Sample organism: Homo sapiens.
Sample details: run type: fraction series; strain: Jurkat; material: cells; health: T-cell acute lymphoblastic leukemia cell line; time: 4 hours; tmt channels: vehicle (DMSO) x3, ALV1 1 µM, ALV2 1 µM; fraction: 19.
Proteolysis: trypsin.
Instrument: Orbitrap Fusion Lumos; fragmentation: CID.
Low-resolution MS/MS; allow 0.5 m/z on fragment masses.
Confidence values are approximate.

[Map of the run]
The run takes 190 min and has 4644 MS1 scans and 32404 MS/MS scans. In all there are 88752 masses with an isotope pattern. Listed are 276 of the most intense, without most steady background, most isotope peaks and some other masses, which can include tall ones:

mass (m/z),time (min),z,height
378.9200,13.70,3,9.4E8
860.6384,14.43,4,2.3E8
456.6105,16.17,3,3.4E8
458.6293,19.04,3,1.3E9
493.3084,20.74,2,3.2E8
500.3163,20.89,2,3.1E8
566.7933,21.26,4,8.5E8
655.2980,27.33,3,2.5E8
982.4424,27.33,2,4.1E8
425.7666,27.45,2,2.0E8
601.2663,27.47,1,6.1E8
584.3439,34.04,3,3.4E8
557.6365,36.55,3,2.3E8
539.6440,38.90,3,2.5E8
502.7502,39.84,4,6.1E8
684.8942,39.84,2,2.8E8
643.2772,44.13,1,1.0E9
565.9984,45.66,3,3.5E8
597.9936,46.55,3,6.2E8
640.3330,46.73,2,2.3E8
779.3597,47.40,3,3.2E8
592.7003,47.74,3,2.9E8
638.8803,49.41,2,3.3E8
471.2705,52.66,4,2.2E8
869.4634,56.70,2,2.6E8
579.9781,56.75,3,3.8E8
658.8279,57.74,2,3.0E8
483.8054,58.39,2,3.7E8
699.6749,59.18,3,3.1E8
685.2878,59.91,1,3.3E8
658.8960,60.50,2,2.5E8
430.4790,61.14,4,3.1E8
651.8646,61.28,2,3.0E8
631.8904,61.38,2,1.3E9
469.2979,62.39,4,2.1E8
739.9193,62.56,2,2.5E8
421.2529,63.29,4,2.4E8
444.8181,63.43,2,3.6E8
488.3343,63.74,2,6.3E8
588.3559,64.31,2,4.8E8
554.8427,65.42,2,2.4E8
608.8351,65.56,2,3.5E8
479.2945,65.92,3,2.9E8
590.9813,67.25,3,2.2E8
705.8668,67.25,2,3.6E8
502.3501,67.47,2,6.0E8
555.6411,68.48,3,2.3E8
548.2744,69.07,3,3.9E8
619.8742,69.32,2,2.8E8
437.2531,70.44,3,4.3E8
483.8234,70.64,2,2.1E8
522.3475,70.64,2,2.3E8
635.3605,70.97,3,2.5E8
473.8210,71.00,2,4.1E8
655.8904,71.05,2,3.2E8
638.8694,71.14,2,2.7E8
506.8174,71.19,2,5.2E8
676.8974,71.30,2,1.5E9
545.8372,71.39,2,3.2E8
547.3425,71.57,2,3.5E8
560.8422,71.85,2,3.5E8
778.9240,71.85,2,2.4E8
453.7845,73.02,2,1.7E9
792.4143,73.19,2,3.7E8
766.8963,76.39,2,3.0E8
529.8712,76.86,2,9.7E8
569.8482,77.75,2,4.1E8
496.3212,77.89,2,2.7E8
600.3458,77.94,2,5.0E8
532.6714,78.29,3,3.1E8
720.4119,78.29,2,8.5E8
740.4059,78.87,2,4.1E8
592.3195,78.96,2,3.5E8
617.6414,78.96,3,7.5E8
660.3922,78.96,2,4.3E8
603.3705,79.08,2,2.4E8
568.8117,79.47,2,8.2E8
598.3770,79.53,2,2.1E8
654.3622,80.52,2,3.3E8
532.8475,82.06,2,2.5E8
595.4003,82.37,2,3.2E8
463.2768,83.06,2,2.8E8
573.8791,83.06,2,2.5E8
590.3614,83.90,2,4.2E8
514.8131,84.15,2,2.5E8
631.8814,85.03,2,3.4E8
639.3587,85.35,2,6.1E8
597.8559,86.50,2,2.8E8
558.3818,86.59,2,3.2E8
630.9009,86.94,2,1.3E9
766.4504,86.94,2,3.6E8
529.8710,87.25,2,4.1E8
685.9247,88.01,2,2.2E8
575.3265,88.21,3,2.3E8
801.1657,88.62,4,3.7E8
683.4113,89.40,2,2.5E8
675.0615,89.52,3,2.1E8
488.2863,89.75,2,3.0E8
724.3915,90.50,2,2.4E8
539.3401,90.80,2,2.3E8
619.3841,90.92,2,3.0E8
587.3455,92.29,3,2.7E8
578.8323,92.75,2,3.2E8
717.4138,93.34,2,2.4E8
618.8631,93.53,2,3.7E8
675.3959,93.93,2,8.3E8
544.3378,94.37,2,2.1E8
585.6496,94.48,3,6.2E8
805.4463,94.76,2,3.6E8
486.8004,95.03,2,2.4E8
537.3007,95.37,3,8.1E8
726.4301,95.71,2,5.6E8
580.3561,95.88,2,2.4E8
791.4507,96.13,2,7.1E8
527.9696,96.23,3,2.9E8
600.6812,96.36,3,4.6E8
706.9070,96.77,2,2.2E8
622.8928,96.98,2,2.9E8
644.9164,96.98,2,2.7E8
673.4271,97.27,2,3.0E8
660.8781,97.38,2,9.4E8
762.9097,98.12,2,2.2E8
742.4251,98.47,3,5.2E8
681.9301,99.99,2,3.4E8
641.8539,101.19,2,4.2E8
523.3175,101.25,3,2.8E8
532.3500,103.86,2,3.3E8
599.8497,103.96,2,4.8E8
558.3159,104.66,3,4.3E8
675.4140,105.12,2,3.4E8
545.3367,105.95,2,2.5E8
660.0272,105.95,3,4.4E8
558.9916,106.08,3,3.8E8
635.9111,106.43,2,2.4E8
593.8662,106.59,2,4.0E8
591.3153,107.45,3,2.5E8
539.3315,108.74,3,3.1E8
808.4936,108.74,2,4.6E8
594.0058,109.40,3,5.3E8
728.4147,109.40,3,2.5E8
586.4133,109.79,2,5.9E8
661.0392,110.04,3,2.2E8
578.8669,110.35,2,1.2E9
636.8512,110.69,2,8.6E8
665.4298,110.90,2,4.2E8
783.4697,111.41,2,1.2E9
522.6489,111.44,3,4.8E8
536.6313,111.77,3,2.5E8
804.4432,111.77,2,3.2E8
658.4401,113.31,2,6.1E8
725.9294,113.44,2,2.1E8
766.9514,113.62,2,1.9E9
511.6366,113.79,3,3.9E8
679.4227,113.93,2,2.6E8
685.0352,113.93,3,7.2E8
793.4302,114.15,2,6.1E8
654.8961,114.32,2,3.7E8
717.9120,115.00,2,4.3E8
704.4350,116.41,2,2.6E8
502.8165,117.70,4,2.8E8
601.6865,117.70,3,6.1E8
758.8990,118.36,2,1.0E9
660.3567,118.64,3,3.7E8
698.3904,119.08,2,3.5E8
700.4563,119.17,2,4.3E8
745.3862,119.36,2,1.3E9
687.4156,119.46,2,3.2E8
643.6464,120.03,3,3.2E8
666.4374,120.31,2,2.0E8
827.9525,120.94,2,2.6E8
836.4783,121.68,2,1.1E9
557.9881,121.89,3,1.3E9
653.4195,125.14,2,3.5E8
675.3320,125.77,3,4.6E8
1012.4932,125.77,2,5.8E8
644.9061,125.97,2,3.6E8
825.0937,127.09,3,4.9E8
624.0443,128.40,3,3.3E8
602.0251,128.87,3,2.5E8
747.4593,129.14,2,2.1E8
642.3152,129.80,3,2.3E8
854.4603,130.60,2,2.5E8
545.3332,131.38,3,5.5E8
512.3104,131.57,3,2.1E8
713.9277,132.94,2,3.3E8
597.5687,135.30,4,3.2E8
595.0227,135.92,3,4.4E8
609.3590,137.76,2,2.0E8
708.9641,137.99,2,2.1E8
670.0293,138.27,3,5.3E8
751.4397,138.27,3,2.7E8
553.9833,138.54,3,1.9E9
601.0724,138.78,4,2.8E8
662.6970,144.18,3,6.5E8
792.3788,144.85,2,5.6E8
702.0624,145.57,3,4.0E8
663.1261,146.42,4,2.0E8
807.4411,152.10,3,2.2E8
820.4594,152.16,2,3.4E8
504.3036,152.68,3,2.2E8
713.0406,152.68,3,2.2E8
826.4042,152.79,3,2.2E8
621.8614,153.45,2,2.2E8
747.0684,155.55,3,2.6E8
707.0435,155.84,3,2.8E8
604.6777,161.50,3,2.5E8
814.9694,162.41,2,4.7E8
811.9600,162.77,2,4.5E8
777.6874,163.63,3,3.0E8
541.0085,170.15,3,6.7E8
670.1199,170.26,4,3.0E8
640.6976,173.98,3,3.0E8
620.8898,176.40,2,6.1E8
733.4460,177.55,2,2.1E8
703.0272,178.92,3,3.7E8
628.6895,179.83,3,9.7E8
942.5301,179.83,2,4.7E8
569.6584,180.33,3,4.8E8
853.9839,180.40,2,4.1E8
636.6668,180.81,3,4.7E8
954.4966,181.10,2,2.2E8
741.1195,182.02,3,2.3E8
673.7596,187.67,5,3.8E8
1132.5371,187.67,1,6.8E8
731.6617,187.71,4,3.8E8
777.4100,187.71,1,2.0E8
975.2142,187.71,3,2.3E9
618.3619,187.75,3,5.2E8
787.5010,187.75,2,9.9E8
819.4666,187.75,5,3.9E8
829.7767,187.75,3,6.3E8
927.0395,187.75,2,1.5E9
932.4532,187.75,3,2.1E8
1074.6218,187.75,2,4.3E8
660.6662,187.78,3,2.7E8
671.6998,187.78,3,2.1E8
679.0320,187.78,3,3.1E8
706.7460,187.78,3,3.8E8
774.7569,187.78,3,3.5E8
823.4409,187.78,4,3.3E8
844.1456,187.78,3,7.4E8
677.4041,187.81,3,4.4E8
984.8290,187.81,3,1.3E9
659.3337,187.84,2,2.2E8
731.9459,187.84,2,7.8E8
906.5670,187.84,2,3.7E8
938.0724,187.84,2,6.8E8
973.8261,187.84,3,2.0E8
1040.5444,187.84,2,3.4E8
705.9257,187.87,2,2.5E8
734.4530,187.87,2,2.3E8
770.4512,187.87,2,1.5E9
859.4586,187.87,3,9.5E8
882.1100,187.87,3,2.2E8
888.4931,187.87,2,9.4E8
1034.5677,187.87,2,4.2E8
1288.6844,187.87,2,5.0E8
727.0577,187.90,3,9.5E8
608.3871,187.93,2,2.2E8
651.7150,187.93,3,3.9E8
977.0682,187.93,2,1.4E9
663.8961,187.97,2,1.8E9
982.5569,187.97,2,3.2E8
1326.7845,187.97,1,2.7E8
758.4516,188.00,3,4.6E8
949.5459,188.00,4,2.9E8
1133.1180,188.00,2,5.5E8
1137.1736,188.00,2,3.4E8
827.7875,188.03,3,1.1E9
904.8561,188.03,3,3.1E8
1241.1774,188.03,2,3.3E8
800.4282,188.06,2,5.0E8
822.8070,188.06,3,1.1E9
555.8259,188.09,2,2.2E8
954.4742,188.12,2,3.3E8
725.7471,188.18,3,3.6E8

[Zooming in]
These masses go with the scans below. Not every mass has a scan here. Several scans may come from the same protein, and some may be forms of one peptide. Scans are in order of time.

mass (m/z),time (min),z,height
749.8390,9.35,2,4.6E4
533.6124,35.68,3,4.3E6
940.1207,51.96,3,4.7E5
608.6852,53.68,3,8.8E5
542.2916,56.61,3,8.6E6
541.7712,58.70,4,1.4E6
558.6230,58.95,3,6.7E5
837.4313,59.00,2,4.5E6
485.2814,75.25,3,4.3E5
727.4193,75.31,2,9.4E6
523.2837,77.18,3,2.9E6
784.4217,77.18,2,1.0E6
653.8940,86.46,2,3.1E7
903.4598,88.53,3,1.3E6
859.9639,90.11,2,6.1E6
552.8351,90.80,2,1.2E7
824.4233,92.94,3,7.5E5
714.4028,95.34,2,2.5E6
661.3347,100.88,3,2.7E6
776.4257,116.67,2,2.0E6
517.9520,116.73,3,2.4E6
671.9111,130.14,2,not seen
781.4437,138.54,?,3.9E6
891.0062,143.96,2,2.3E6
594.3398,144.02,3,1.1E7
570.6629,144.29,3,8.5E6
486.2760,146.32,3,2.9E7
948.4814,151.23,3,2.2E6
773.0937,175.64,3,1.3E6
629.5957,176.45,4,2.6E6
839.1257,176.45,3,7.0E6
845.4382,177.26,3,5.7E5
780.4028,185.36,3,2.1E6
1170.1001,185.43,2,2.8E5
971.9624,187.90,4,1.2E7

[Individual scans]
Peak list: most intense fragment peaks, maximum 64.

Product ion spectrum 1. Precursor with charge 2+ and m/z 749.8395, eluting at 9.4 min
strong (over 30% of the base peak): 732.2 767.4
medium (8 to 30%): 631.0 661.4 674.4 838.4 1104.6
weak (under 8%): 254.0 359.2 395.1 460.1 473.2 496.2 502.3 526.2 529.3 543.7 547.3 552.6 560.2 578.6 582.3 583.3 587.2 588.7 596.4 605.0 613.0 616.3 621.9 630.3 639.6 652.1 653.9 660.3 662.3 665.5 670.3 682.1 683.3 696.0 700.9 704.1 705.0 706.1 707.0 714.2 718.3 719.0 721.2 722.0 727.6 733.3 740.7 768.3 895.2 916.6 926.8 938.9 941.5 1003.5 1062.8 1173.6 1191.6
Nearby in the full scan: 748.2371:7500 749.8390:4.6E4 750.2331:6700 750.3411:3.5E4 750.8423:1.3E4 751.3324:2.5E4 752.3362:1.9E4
Explained peaks:
y_4 395.1
y_5 +T 496.2
y_6 +S 583.3
y_8 +PS 767.4
y_9 +A 838.4
b_3 +(tmt)-QDS 560.2
b_4 +T 661.4
b_5 +A 732.2
b_7 +PS 916.6
b_8 +S 1003.5
b_9 +T 1104.6
b_10 +S 1191.6
b_4 isotope 662.3
b_5 isotope 733.3
y_8 isotope 768.3
What it could be:
1. (tmt)-QDSTAPSSTSSSD, probability 0.99
Protein: Na(+)/H(+) exchange regulatory cofactor NHE-RF1 (NHERF1, O14745)

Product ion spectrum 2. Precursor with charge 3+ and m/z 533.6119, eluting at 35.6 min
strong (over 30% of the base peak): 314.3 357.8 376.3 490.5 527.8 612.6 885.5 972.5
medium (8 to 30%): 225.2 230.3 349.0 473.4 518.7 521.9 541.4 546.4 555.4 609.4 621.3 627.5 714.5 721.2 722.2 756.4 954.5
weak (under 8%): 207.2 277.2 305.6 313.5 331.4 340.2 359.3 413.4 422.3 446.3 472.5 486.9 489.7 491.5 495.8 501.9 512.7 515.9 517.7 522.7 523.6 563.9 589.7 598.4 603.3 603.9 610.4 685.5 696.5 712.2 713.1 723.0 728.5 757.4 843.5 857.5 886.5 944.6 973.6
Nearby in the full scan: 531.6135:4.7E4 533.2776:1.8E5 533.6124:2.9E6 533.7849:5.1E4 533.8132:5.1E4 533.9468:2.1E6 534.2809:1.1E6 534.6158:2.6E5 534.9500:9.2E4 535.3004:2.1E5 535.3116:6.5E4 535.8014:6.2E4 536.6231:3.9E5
Explained peaks:
y_1 +K(tmt) 376.3
y_2 +N 490.5
y_3 +H 627.5
y_3^2 314.3
y_4 +S 714.5
y_4^2 357.8
y_5 +E 843.5
y_5^2 422.3
y_6^2 +F 495.8
y_8^2 +SY 621.3
b_2 +(tmt)-ES 446.3
b_3 +Y 609.4
b_4 +F 756.4
b_5 +E 885.5
b_6 +S 972.5
b_7^2 +H 555.4
b_8^2 +N 612.6
y_2-H2O 472.5
y_2-NH3 473.4
y_4-H2O 696.5
y_4-H2O^2 349.0
b_6-H2O 954.5
b_7-H2O^2 546.4
b_8-H2O^2 603.3
precursor-H2O^3 527.8
y_2 isotope 491.5
b_4 isotope 757.4
b_5 isotope 886.5
What it could be:
1. (tmt)-ESYFESHNK(tmt), probability 0.99
Protein: Peregrin (BRPF1, P55201)

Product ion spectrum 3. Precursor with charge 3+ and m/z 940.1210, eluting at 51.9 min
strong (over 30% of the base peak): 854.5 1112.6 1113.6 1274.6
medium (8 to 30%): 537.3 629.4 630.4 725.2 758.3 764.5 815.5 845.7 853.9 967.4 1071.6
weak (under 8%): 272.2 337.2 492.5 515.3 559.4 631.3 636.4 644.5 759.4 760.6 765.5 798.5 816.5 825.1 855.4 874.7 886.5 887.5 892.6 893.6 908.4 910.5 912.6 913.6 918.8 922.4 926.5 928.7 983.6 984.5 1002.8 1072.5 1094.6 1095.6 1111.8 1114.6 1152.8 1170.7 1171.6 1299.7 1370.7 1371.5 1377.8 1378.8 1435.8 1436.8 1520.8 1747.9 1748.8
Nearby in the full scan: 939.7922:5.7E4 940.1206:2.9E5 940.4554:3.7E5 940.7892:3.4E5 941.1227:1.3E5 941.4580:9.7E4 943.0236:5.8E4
Explained peaks:
y_2 +PR 272.2
y_4 +NE 515.3
y_5 +E 644.5
y_6 +N 758.3
y_7 +G 815.5
y_8 +A 886.5
y_10 +QG 1071.6
y_11 +V 1170.7
y_12 +E 1299.7
y_13 +A 1370.7
y_17^2 853.9
y_18^2 +E 918.8
b_3 +(tmt)-AQ(deam)E 559.4
b_4 +A 630.4
b_7 +PGQ 912.6
b_8 +A 983.6
b_9 +E 1112.6
b_12 +PPA 1377.8
b_13^2 +A 725.2
b_14^2 +A 760.6
b_15^2 +E 825.1
b_16 +V 1747.9
b_16^2 874.7
b_18^2 +QG 967.4
b_22^2 1152.8
y_7-NH3 798.5
y_9-NH3 926.5
y_17-NH3^2 845.7
b_9-H2O 1094.6
b_4 isotope 631.3
y_6 isotope 759.4
y_7 isotope 816.5
b_7 isotope 913.6
y_10 isotope 1072.5
b_9 isotope 1113.6
y_11 isotope 1171.6
y_13 isotope 1371.5
What it could be:
1. (tmt)-AQ(deam)EAPGQAEPPAAAEVQGAGNENEPR, probability 0.65
2. (tmt)-AQEAPGQ(deam)AEPPAAAEVQGAGNENEPR, probability 0.30
The fragments leave the site open.
Protein: Na(+)/H(+) exchange regulatory cofactor NHE-RF1 (NHERF1, O14745)

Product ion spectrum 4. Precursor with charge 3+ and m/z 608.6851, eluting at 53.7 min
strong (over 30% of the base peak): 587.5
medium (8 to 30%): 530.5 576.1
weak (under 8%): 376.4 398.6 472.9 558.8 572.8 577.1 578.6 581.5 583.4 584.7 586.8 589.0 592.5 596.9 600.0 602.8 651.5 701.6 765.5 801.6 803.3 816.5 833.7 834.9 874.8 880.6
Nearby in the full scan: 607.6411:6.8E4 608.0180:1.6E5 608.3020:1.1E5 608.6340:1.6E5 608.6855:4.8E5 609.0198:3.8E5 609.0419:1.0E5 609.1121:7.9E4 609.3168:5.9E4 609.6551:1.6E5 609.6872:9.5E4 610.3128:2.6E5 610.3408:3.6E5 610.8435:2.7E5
Explained peaks:
y_4 765.5
b_4^2 472.9
b_5^2 +D 530.5
b_7^2 +IE 651.5
precursor-H2O^3 602.8
What it could be:
1. (tmt)-IK(tmt)EDDIEM(ox)K(tmt), probability 0.90
Protein: Ubinuclein-2 (UBN2, Q6ZU65)

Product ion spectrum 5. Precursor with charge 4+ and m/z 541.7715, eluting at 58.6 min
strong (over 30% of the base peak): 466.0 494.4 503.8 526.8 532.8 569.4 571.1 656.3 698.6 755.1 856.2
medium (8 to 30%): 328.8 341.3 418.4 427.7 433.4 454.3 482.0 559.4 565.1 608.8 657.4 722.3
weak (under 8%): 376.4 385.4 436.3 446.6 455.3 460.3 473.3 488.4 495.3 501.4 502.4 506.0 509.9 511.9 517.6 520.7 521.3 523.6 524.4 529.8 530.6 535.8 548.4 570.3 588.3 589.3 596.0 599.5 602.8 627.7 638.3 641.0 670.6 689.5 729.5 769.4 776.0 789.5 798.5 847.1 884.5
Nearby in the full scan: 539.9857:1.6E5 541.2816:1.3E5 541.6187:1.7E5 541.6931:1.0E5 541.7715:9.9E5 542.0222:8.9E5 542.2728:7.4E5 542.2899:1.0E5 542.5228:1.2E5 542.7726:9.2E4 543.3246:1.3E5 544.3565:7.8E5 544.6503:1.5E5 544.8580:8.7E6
Explained peaks:
y_3 +GQH 341.3
y_4 +L 454.3
y_5 +D 569.4
y_6 +S 656.3
y_6^2 328.8
y_7 +I 769.4
y_8 +D 884.5
b_3 +(tmt)-TAV 501.4
b_5 +ID 729.5
b_8^2 +HHN 559.4
b_10^2 +YD 698.6
b_10^3 466.0
b_11^2 +I 755.1
b_11^3 503.8
b_12^3 +S 532.8
b_13^2 +D 856.2
b_13^3 571.1
b_14^3 +L 608.8
y_4-H2O 436.3
y_6-H2O 638.3
a_3 473.3
b_9^3 or y_11-H2O^3 427.7
y_4 isotope 455.3
y_5 isotope 570.3
y_6 isotope 657.4
What it could be:
1. (tmt)-TAVIDHHNYDISDLGQH, probability 0.99
Protein: Dolichyl-diphosphooligosaccharide--protein glycosyltransferase 48 kDa subunit (DDOST, P39656)

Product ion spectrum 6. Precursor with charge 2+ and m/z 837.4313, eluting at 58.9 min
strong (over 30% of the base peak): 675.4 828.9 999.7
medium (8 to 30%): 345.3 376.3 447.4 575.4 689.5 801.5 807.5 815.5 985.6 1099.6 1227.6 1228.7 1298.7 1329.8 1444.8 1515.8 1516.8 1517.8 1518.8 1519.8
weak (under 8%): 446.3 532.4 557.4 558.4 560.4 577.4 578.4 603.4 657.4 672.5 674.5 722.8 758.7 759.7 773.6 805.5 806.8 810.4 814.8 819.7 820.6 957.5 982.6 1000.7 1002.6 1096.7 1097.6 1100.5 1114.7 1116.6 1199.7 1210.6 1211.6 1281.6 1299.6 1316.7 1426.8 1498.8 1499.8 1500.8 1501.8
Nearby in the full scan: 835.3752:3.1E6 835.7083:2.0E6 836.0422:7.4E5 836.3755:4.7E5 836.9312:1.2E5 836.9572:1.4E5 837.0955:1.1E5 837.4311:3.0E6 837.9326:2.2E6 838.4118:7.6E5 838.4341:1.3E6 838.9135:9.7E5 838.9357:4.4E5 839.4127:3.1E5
Explained peaks:
y_1 +K(tmt) 376.3
y_2 +A 447.4
y_3 +Q 575.4
y_4 +N 689.5
y_6 +YF 999.7
y_7 +D 1114.7
y_8 +N 1228.7
y_9 +T 1329.8
b_1 +(tmt)-D 345.3
b_2 +T 446.3
b_3 +N 560.4
b_4 +D 675.4
b_6 +YF 985.6
b_7 +N 1099.6
b_8 +Q 1227.6
b_9 +A 1298.7
y_3-H2O 557.4
y_3-NH3 558.4
y_4-NH3 672.5
y_6-NH3 982.6
y_7-H2O 1096.7
y_8-NH3 1211.6
b_4-H2O 657.4
b_9-NH3 1281.6
a_3 532.4
a_5 810.4
a_6 957.5
y_6 isotope 1000.7
b_7 isotope 1100.5
b_9 isotope 1299.6
What it could be:
1. (tmt)-DTNDYFNQAK(tmt), probability 0.99
Protein: tRNA (32-2'-O)-methyltransferase regulator THADA (THADA, Q6YHU6)

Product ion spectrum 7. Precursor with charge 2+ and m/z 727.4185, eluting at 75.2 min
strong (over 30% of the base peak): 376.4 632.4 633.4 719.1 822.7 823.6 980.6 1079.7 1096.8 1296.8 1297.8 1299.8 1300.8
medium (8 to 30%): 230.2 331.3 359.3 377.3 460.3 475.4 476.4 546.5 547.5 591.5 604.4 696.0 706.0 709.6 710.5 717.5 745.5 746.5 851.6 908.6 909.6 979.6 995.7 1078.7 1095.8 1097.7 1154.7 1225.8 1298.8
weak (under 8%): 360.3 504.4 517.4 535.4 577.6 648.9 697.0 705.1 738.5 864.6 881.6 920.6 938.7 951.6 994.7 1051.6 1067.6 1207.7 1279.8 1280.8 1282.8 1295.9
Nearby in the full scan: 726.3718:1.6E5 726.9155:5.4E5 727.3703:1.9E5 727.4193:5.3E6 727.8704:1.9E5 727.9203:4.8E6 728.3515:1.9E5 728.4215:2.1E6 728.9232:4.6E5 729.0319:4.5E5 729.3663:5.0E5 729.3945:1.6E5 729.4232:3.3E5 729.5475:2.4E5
Explained peaks:
y_1 +K(tmt) 376.4
y_2 +V 475.4
y_3 +A 546.5
y_4 +Y 709.6
y_5 +L 822.7
y_7 +GD 994.7
y_8 +T 1095.8
b_1 +(tmt)-E 359.3
b_2 +T 460.3
b_3 +G 517.4
b_4 +D 632.4
b_5 +L 745.5
b_6 +Y 908.6
b_7 +A 979.6
y_6-NH3 920.6
a_1 331.3
a_4 604.4
a_5 717.5
a_7 951.6
b_8 or y_8-NH3 1078.7
b_1 isotope 360.3
y_1 isotope 377.3
y_2 isotope 476.4
What it could be:
1. (tmt)-ETGDLYAVK(tmt), probability 0.99
Protein: Protein kinase C eta type (PRKCH, P24723)

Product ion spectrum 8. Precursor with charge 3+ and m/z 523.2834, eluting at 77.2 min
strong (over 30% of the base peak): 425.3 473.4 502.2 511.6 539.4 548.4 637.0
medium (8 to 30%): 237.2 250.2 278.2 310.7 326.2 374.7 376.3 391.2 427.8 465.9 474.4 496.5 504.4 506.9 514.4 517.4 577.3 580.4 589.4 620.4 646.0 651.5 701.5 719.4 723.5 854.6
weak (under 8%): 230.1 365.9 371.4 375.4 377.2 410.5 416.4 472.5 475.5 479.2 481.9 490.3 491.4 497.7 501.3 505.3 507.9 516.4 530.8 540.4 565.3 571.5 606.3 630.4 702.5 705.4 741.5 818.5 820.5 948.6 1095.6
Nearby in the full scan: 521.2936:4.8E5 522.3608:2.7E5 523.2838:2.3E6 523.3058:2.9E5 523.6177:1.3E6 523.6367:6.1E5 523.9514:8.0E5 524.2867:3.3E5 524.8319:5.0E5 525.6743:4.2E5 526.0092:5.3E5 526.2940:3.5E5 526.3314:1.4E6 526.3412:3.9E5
Explained peaks:
y_1 +K(tmt) 376.3
y_2 +P 473.4
y_2^2 237.2
y_3 +M(ox) 620.4
y_3^2 310.7
y_4^2 +Q 374.7
y_5^2 +T 425.3
y_6^2 +L 481.9
y_8^2 +QS 589.4
y_9^2 +I 646.0
b_2 +NY 278.2
b_3 +I 391.2
b_5 +QS 606.3
b_6 +L 719.4
b_7 +T 820.5
b_8 +Q 948.6
b_9 +M(ox) 1095.6
b_9^2 548.4
y_8-H2O^2 580.4
y_9-H2O^2 637.0
b_4-H2O 501.3
b_4-NH3 502.2
b_8-H2O^2 465.9
b_9-H2O^2 539.4
a_2 250.2
precursor-H2O^3 517.4
y_2 isotope 474.4
What it could be:
1. NYIQSLTQM(ox)PK(tmt), probability 0.99
Protein: Mitogen-activated protein kinase 14 (MAPK14, Q16539)

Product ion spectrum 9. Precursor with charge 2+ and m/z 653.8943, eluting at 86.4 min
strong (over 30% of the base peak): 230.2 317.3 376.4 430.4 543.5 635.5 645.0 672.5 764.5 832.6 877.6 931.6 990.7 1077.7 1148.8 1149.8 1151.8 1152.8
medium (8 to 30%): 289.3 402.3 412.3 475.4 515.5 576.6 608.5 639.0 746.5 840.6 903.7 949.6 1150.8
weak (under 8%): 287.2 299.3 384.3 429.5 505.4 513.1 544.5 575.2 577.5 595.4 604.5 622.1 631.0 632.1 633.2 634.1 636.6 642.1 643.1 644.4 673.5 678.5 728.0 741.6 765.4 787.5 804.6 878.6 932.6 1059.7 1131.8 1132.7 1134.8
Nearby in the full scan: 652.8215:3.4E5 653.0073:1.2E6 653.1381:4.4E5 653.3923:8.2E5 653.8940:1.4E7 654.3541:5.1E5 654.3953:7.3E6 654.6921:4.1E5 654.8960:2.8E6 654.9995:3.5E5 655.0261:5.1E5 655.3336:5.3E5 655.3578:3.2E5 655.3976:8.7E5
Explained peaks:
y_1 +K(tmt) 376.4
y_2 +V 475.4
y_3 +C(cam) 635.5
y_4 +E 764.5
y_5 +I 877.6
y_6 +I 990.7
b_1 +(tmt)-S 317.3
b_2 +I 430.4
b_3 +I 543.5
b_4 +E 672.5
b_5 +C(cam) 832.6
b_6 +V 931.6
y_4-H2O 746.5
b_2-H2O 412.3
a_1 289.3
a_2 402.3
a_3 515.5
a_5 804.6
a_6 903.7
precursor-H2O^2 645.0
b_3 isotope 544.5
y_3 isotope 636.6
b_4 isotope 673.5
y_4 isotope 765.4
y_5 isotope 878.6
b_6 isotope 932.6
What it could be:
1. (tmt)-SIIEC(cam)VK(tmt), probability 0.99
Protein: Poly(rC)-binding protein 2 (PCBP2, Q15366)

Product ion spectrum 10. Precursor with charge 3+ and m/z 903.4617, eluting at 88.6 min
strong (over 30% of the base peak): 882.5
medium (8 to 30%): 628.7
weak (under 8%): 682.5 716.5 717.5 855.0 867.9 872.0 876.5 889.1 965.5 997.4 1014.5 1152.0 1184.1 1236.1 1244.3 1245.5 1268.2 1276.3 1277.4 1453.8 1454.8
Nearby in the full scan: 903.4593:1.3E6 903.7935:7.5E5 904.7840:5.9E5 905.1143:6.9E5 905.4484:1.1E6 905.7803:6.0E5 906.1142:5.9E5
Explained peaks:
y_6 682.5
y_12^2 628.7
y_19^2 997.4
b_4 716.5
b_4 isotope 717.5
What it could be:
1. (tmt)-LEEDISSSM(ox)TN(deam)STAASRPPVTLR, probability 0.50
Protein: Poly(rC)-binding protein 2 (PCBP2, Q15366), if the peptide is right

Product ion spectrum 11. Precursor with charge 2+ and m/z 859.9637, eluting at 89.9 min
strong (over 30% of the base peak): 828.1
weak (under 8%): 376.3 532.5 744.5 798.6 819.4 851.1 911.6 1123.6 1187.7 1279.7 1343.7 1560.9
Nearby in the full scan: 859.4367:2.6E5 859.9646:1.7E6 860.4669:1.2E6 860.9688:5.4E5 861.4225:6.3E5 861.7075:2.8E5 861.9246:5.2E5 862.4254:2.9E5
Explained peaks:
y_1 +K(tmt) 376.3
y_3 +GV 532.5
b_4 798.6
b_5 +I 911.6
b_7 +M(ox)E 1187.7
b_9 +GV 1343.7
precursor-H2O^2 851.1
What it could be:
1. (tmt)-YQNYIM(ox)EGVK(tmt), probability 0.90
Protein: E3 ubiquitin-protein ligase RNF114 (RNF114, Q9Y508)

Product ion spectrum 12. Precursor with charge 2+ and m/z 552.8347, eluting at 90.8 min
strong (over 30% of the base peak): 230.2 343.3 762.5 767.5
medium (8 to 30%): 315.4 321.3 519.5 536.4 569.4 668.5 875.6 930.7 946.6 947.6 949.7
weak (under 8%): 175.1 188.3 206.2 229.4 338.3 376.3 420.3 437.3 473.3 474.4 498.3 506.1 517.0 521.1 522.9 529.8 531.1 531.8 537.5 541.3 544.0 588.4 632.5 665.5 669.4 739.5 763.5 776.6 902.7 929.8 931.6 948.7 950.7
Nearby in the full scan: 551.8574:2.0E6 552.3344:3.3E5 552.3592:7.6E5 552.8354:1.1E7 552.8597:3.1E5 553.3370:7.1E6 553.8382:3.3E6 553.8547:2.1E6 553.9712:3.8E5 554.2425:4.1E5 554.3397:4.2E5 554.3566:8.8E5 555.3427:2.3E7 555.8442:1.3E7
Explained peaks:
y_1 +R 175.1
y_2 +Y 338.3
y_3 +V 437.3
y_4 +V 536.4
y_6 +PE 762.5
b_1 +(tmt)-L 343.3
b_3 +PE 569.4
b_4 +V 668.5
b_5 +V 767.5
b_6 +Y 930.7
y_2-NH3 321.3
y_3-NH3 420.3
a_1 315.4
a_3 541.3
a_6 902.7
precursor-H2O^2 544.0
y_4 isotope 537.5
b_4 isotope 669.4
y_6 isotope 763.5
b_6 isotope 931.6
What it could be:
1. (tmt)-LPEVVYR, probability 0.99
Protein: Peregrin (BRPF1, P55201)

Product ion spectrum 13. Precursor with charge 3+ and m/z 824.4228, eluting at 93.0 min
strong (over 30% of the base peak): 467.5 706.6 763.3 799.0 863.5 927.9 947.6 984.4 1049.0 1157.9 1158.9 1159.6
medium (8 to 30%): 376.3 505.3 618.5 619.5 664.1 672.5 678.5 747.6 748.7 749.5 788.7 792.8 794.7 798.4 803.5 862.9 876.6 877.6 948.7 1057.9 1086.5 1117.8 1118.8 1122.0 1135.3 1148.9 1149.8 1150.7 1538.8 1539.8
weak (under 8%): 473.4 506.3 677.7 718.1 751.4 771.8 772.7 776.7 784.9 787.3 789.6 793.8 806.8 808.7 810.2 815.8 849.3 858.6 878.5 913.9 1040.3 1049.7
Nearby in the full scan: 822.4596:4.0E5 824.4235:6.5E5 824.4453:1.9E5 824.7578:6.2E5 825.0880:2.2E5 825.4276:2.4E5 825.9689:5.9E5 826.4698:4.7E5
Explained peaks:
y_1 +K(tmt) 376.3
y_2 +E 505.3
y_3 +L 618.5
y_4 +E 747.6
y_5 +E 876.6
y_6 +A 947.6
y_8 +GL 1117.8
y_11 +C(cam)TC(cam) 1538.8
y_14^2 +C(cam)K(tmt)N(deam) 1086.5
b_4^2 467.5
b_8^2 706.6
b_9^2 +L 763.3
b_10^2 +A 798.4
b_11^2 +E 862.9
b_12^2 +E 927.9
b_13^2 +L 984.4
b_14^2 +E 1049.0
y_5-H2O 858.6
y_2 isotope 506.3
y_3 isotope 619.5
y_6 isotope 948.7
y_8 isotope 1118.8
What it could be:
1. (tmt)-AC(cam)K(tmt)N(deam)C(cam)TC(cam)GLAEELEK(tmt), probability 0.98
Protein: Anamorsin (CIAPIN1, Q6FI81)

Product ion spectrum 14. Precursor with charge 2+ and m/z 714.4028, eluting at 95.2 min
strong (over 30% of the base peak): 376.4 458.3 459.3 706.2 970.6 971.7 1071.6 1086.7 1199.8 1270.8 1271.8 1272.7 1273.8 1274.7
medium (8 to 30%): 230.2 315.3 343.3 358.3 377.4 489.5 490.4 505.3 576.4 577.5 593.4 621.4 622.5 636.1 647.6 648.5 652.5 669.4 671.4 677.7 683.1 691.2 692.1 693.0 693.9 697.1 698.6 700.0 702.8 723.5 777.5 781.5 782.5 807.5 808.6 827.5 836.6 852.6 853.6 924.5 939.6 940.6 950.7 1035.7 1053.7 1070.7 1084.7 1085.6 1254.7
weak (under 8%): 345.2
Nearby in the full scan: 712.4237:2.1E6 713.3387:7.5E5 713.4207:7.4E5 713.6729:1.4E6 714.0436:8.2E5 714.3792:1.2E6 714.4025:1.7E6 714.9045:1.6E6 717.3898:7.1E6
Explained peaks:
y_1 +K(tmt) 376.4
y_2 +L 489.5
y_3 +S 576.4
y_4 +A 647.6
y_5 +C(cam) 807.5
y_6 +Y 970.6
y_7 +D 1085.6
b_1 +(tmt)-L 343.3
b_2 +D 458.3
b_3 +Y 621.4
b_4 +C(cam) 781.5
b_5 +A 852.6
b_6 +S 939.6
y_1-H2O 358.3
a_1 315.3
a_3 593.4
y_1 isotope 377.4
b_2 isotope 459.3
What it could be:
1. (tmt)-LDYC(cam)ASLK(tmt), probability 0.99
Protein: dTDP-D-glucose 4,6-dehydratase (TGDS, O95455)

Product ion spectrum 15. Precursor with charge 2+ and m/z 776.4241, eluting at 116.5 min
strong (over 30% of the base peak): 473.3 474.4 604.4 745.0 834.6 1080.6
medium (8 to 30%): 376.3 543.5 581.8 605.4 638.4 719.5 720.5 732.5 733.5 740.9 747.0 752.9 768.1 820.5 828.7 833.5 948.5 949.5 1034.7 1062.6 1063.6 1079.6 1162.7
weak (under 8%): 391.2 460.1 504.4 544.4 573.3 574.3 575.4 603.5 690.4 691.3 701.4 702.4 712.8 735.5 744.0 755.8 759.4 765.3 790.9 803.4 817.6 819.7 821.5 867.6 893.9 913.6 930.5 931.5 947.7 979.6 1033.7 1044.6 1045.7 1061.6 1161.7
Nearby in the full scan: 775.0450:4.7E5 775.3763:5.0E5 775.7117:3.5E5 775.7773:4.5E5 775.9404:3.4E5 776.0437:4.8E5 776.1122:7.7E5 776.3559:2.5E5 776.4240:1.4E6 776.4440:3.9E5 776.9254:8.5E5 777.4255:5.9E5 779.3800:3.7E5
Relative to scan 8, the neutral mass is about 15.99 Da lighter. Shared peaks include that scan's b_3, b_6, b_7, b_8, y_1 and y_2. Shifted by that mass: scan 8's b_9 to 1079.6, y_3 to 604.4.
Explained peaks:
y_1 +K(tmt) 376.3
y_2 +P 473.3
y_3 +M 604.4
y_4 +Q 732.5
y_5 +T 833.5
y_7 +SL 1033.7
y_8 +Q 1161.7
b_3 +NYI 391.2
b_6 +QSL 719.5
b_7 +T 820.5
b_8 +Q 948.5
b_9 +M 1079.6
b_6-H2O 701.4
b_6-NH3 702.4
b_7-NH3 803.4
b_8-H2O 930.5
b_8-NH3 931.5
b_9-H2O 1061.6
b_9-NH3 1062.6
y_2 isotope 474.4
b_9-NH3 isotope 1063.6
What it could be:
1. NYIQSLTQMPK(tmt), probability 0.99
Protein: Mitogen-activated protein kinase 14 (MAPK14, Q16539)

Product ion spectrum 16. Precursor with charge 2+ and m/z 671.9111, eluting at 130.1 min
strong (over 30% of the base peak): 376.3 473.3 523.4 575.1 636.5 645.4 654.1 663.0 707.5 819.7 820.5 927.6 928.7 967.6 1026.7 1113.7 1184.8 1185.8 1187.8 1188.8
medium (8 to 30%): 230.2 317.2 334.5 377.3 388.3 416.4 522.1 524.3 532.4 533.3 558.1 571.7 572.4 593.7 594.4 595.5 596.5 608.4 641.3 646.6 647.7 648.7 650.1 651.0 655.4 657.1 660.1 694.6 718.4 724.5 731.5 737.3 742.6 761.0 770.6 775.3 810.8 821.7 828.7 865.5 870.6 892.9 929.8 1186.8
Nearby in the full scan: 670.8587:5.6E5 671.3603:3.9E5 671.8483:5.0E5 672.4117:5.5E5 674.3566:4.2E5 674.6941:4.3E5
Explained peaks:
y_1 +K(tmt) 376.3
y_2 +F 523.4
y_3 +I 636.5
y_4 +A 707.5
y_5 +Y 870.6
y_6 +G 927.6
y_7 +V 1026.7
b_1 +(tmt)-S 317.2
b_2 +V 416.4
b_3 +G 473.3
b_6 +YAI 820.5
b_7 +F 967.6
a_2 388.3
a_4 608.4
precursor-H2O^2 663.0
y_1 isotope 377.3
y_2 isotope 524.3
b_6 isotope 821.7
y_6 isotope 928.7
What it could be:
1. (tmt)-SVGYAIFK(tmt), probability 0.99
Protein: Nucleolar protein 58 (NOP58, Q9Y2X3)

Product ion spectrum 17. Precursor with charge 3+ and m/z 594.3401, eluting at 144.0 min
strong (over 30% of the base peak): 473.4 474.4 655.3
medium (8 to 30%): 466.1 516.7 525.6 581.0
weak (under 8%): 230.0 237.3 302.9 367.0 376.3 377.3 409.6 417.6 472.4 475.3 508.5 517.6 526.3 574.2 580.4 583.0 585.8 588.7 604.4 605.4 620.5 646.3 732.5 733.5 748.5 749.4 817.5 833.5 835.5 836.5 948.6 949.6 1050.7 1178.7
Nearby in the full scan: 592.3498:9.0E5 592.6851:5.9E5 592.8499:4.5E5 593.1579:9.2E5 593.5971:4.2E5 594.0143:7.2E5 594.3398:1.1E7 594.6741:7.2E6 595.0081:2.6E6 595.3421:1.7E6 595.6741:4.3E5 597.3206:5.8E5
Relative to scan 15, the neutral mass is about 229.16 Da heavier. Recurring here: that scan's y_1, y_2, y_3, y_4 and y_5. Shifted by that mass: scan 15's b_6 to 948.6.
Explained peaks:
y_1 +K(tmt) 376.3
y_2 +P 473.4
y_2^2 237.3
y_3 +M 604.4
y_4 +Q 732.5
y_5 +T 833.5
y_5^2 417.6
b_4 748.5
b_5 +S 835.5
b_6 +L 948.6
b_7^2 +T 525.6
b_6-H2O^2 466.1
b_8-H2O^2 580.4
precursor-H2O^3 588.7
What it could be:
1. (tmt)-NYIQSLTQMPK(tmt), probability 0.99
Protein: Mitogen-activated protein kinase 14 (MAPK14, Q16539)

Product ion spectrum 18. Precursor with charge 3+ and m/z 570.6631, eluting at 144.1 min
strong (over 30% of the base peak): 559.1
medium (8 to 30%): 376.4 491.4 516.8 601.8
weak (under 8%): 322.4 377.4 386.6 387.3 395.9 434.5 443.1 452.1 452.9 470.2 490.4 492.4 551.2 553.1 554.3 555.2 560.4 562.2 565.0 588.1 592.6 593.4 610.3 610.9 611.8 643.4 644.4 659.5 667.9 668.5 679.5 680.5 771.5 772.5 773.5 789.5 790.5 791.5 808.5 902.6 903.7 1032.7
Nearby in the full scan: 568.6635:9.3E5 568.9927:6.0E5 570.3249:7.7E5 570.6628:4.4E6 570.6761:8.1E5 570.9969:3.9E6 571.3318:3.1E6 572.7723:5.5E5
Explained peaks:
y_1 +K(tmt) 376.4
y_2 +D 491.4
y_3 +T 592.6
y_4 +S 679.5
y_5 +E 808.5
b_2 +(tmt)-FL 490.4
b_5 +PTT 789.5
b_6 +L 902.6
b_7^2 +E 516.8
y_5-H2O 790.5
y_6-H2O 903.7
y_2 isotope 492.4
y_3 isotope 593.4
y_5-H2O isotope 791.5
What it could be:
1. (tmt)-FLPTTLESTDK(tmt), probability 0.99
Protein: Zinc finger MYM-type protein 3 (ZMYM3, Q14202)

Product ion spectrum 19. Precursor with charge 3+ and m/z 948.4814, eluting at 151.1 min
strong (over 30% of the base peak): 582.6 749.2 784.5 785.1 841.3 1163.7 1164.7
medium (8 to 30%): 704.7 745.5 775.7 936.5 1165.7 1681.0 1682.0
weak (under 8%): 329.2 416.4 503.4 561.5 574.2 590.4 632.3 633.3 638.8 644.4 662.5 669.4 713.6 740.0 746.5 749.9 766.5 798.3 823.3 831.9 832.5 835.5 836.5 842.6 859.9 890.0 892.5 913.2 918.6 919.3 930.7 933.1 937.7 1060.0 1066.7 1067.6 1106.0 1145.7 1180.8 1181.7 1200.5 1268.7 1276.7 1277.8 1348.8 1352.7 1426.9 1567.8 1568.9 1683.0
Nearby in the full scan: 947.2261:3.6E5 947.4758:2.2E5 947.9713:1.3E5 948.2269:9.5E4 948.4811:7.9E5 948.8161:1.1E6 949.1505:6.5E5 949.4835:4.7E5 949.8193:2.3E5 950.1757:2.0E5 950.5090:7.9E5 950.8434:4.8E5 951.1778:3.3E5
Explained peaks:
y_11 1163.7
y_11^2 582.6
y_12 +L 1276.7
y_12^2 638.8
y_15^2 +AAA 745.5
b_7 835.5
b_8 +T 936.5
b_13^2 713.6
b_14^2 +A 749.2
b_15^2 +A 784.5
b_16 +L 1681.0
b_16^2 841.3
b_8-H2O 918.6
b_13-H2O^2 704.7
b_14-H2O^2 740.0
b_15-H2O^2 775.7
b_7 isotope 836.5
b_8 isotope 937.7
y_11 isotope 1164.7
b_16 isotope 1682.0
What it could be:
1. (tmt)-VSSSSGTTPFSSAAALPPGSYASLESR, probability 0.90
Protein: a variant or close relative of CLIP-associating protein 1 (CLASP1, Q7Z460)

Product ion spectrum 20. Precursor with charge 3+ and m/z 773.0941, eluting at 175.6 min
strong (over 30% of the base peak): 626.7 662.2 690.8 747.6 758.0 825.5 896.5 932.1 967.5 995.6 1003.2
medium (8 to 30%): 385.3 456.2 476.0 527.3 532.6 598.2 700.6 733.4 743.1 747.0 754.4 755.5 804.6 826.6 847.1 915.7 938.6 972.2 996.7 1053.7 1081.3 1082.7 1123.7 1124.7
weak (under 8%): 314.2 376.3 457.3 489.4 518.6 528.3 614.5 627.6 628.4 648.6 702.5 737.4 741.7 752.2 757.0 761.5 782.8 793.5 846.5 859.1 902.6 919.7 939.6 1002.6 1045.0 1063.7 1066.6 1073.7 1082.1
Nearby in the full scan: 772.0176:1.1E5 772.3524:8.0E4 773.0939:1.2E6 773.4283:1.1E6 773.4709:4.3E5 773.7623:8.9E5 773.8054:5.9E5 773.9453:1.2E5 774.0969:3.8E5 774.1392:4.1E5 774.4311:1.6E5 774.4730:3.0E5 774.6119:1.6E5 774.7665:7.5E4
Explained peaks:
y_3 +TGH 314.2
y_4 +A 385.3
y_5 +A 456.2
y_6 +A 527.3
y_8 +QV 754.4
y_9 +A 825.5
y_10 +I 938.6
y_11 +G 995.6
y_12 +A 1066.6
y_13 +G 1123.7
b_8^2 476.0
b_9 +L 1063.7
b_9^2 532.6
b_10^2 +M 598.2
b_11^2 +G 626.7
b_12^2 +A 662.2
b_13^2 +G 690.8
b_14^2 +I 747.0
b_16^2 +AQ 846.5
b_17^2 +V 896.5
b_19^2 +AA 967.5
b_20^2 +A 1002.6
y_8-NH3 737.4
y_11-H2O^2 489.4
b_4-H2O 648.6
y_5 isotope 457.3
y_6 isotope 528.3
y_10 isotope 939.6
y_11 isotope 996.7
What it could be:
1. (tmt)-HVTVIGGGLMGAGIAQVAAATGH, probability 0.99
Protein: Hydroxyacyl-coenzyme A dehydrogenase, mitochondrial (HADH, Q16836)

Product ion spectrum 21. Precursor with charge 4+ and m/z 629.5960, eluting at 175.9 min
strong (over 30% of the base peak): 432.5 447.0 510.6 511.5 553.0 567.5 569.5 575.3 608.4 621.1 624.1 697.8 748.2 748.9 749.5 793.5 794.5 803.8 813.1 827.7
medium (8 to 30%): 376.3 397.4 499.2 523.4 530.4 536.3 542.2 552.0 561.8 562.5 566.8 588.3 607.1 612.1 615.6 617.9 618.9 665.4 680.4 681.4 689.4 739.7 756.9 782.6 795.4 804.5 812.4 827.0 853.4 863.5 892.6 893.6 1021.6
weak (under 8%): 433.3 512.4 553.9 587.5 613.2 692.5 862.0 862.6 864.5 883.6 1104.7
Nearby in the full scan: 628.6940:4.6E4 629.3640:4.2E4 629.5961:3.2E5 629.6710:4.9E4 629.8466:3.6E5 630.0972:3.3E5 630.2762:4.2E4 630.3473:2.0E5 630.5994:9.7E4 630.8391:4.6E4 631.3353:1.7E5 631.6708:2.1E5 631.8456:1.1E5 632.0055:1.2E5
Explained peaks:
y_1 +K(tmt) 376.3
y_2 +F 523.4
y_5 +PNE 863.5
y_6^2 +R 510.6
y_8^2 +NL 624.1
y_9^2 +F 697.8
y_10^2 +T 748.2
y_10^3 499.2
y_11^2 +E 812.4
y_11^3 542.2
y_12^2 +V 862.0
y_12^3 575.3
b_4 680.4
b_5 +L 793.5
b_6 +V 892.6
b_7 +E 1021.6
b_8^2 +T 561.8
b_10^2 +FN 692.5
b_11^2 +L 748.9
b_12^2 +R 827.0
b_8-H2O 1104.7
b_8-H2O^2 553.0
a_2 or y_5^2 432.5
b_4 isotope 681.4
b_5 isotope 794.5
y_5 isotope 864.5
b_6 isotope 893.6
What it could be:
1. (tmt)-ETYGLVETFNLRPNEFK(tmt), probability 0.99
Protein: ATP synthase mitochondrial F1 complex assembly factor 1 (ATPAF1, Q5TC12)

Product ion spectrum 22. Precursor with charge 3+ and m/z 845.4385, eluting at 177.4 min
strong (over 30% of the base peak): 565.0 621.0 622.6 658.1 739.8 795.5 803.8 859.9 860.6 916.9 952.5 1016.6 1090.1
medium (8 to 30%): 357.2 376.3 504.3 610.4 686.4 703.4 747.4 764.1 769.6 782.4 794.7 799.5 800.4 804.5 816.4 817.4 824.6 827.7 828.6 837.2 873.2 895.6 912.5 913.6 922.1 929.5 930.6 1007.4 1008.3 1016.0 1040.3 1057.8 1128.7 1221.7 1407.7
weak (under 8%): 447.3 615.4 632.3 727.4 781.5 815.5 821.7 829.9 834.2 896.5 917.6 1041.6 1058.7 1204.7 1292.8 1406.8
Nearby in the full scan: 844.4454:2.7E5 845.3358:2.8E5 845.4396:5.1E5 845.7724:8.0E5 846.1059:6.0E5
Explained peaks:
y_1 +K(tmt) 376.3
y_2 +A 447.3
y_3 +Y 610.4
y_4 +H 747.4
y_8 1128.7
y_8^2 565.0
y_9^2 +D 622.6
y_10^2 +A 658.1
y_11^2 +Y 739.8
y_12^2 +Q 803.8
y_13^2 +L 859.9
y_14^2 +L 916.9
y_16^2 +QA 1016.0
y_18^3 +QF 769.6
b_3 +NNQ 357.2
b_4 +F 504.3
b_5 +Q 632.3
b_6 +A 703.4
b_7 +L 816.4
b_8 +L 929.5
b_12 1406.8
b_5-NH3 615.4
b_6-NH3 686.4
b_7-NH3 799.5
b_8-NH3 912.5
b_7-NH3 isotope 800.4
b_7 isotope 817.4
b_8-NH3 isotope 913.6
b_8 isotope 930.6
What it could be:
1. NNQFQALLQYADPVNAHYAK(tmt), probability 0.99
Protein: Polypyrimidine tract-binding protein 3 (PTBP3, O95758)

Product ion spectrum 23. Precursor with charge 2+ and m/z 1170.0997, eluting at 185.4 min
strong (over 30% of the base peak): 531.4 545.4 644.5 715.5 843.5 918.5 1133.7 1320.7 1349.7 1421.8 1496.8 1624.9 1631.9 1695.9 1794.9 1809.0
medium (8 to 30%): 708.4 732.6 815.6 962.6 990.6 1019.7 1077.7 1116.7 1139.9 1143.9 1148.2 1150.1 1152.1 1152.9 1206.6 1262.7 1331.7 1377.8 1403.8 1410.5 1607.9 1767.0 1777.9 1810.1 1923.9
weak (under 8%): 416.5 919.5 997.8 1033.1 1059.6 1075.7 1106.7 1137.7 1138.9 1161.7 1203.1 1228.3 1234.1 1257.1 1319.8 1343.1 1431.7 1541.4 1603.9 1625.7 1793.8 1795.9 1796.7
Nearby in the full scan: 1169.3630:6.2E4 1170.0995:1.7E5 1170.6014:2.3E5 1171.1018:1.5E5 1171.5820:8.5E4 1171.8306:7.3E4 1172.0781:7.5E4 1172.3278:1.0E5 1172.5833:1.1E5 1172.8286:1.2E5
Explained peaks:
y_4 545.4
y_5 +Y 708.4
y_7 +PL 918.5
y_8 +T 1019.7
y_9 +N 1133.7
y_10 +E 1262.7
y_11 +S 1349.7
y_12 +F 1496.8
y_13 +Q 1624.9
y_14 +A 1695.9
y_15 +L 1809.0
y_16 +D 1923.9
b_2 +(tmt)-SV 416.5
b_3 +D 531.4
b_4 +L 644.5
b_5 +A 715.5
b_6 +Q 843.5
b_7 +F 990.6
b_8 +S 1077.7
b_9 +E 1206.6
b_10 +N 1320.7
b_11 +T 1421.8
b_13 +PL 1631.9
b_14 +Y 1794.9
y_9-NH3 1116.7
y_11-H2O 1331.7
y_13-NH3 1607.9
b_8-H2O 1059.6
b_11-H2O 1403.8
b_14-NH3 1777.9
a_6 815.6
a_13 1603.9
a_14 1767.0
a_7 or y_16^2 962.6
y_7 isotope 919.5
y_13 isotope 1625.7
b_14 isotope 1795.9
y_15 isotope 1810.1
What it could be:
1. (tmt)-SVDLAQFSENTPLYPIC(cam)R, probability 0.99
Protein: Protein lin-37 homolog (LIN37, Q96GY3)

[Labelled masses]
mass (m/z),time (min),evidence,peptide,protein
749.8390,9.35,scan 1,(tmt)-QDSTAPSSTSSSD,NHERF1
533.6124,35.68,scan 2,(tmt)-ESYFESHNK(tmt),BRPF1
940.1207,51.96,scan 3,(tmt)-AQ(deam)EAPGQAEPPAAAEVQGAGNENEPR (site uncertain),NHERF1
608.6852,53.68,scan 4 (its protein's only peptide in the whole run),(tmt)-IK(tmt)EDDIEM(ox)K(tmt),UBN2 (rests on one peptide)
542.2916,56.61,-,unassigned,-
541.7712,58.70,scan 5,(tmt)-TAVIDHHNYDISDLGQH,DDOST
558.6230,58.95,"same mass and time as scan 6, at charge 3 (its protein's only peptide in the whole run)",(tmt)-DTNDYFNQAK(tmt),THADA (rests on one peptide)
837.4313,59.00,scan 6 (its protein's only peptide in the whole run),(tmt)-DTNDYFNQAK(tmt),THADA (rests on one peptide)
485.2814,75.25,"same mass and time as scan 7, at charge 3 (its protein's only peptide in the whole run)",(tmt)-ETGDLYAVK(tmt),PRKCH (rests on one peptide)
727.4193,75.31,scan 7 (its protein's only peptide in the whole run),(tmt)-ETGDLYAVK(tmt),PRKCH (rests on one peptide)
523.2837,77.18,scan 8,NYIQSLTQM(ox)PK(tmt),MAPK14
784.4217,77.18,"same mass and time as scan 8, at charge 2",NYIQSLTQM(ox)PK(tmt),MAPK14
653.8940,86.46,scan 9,(tmt)-SIIEC(cam)VK(tmt),PCBP2
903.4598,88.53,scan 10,(tmt)-LEEDISSSM(ox)TN(deam)STAASRPPVTLR (uncertain),"PCBP2, if the peptide is right"
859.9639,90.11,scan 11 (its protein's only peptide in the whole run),(tmt)-YQNYIM(ox)EGVK(tmt),RNF114 (rests on one peptide)
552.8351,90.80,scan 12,(tmt)-LPEVVYR,BRPF1
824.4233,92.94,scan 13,(tmt)-AC(cam)K(tmt)N(deam)C(cam)TC(cam)GLAEELEK(tmt),CIAPIN1
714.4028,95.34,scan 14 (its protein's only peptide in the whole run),(tmt)-LDYC(cam)ASLK(tmt),TGDS (rests on one peptide)
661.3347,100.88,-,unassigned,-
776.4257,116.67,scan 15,NYIQSLTQMPK(tmt),MAPK14
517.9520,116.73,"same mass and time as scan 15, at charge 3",NYIQSLTQMPK(tmt),MAPK14
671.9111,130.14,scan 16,(tmt)-SVGYAIFK(tmt),NOP58
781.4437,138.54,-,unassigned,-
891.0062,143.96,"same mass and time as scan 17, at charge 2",(tmt)-NYIQSLTQMPK(tmt),MAPK14
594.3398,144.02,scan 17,(tmt)-NYIQSLTQMPK(tmt),MAPK14
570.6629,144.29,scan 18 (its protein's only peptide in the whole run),(tmt)-FLPTTLESTDK(tmt),ZMYM3 (rests on one peptide)
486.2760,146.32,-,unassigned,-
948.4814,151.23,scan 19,(tmt)-VSSSSGTTPFSSAAALPPGSYASLESR,a variant or close relative of CLASP1
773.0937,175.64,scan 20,(tmt)-HVTVIGGGLMGAGIAQVAAATGH,HADH
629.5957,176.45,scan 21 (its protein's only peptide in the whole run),(tmt)-ETYGLVETFNLRPNEFK(tmt),ATPAF1 (rests on one peptide)
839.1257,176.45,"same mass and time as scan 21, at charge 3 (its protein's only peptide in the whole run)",(tmt)-ETYGLVETFNLRPNEFK(tmt),ATPAF1 (rests on one peptide)
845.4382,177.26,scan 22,NNQFQALLQYADPVNAHYAK(tmt),PTBP3
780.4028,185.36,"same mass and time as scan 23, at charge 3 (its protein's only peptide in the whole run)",(tmt)-SVDLAQFSENTPLYPIC(cam)R,LIN37 (rests on one peptide)
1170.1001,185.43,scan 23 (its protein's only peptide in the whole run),(tmt)-SVDLAQFSENTPLYPIC(cam)R,LIN37 (rests on one peptide)
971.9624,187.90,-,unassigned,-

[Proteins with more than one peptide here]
- Scans 1 and 3: 2 peptides of Na(+)/H(+) exchange regulatory cofactor NHE-RF1 (NHERF1, O14745). These scans cover residues 113-138 and 306-318 of its 358 residues.
- Scans 2 and 12: 2 peptides of Peregrin (BRPF1, P55201). These scans cover residues 176-182 and 255-263 of its 1214 residues.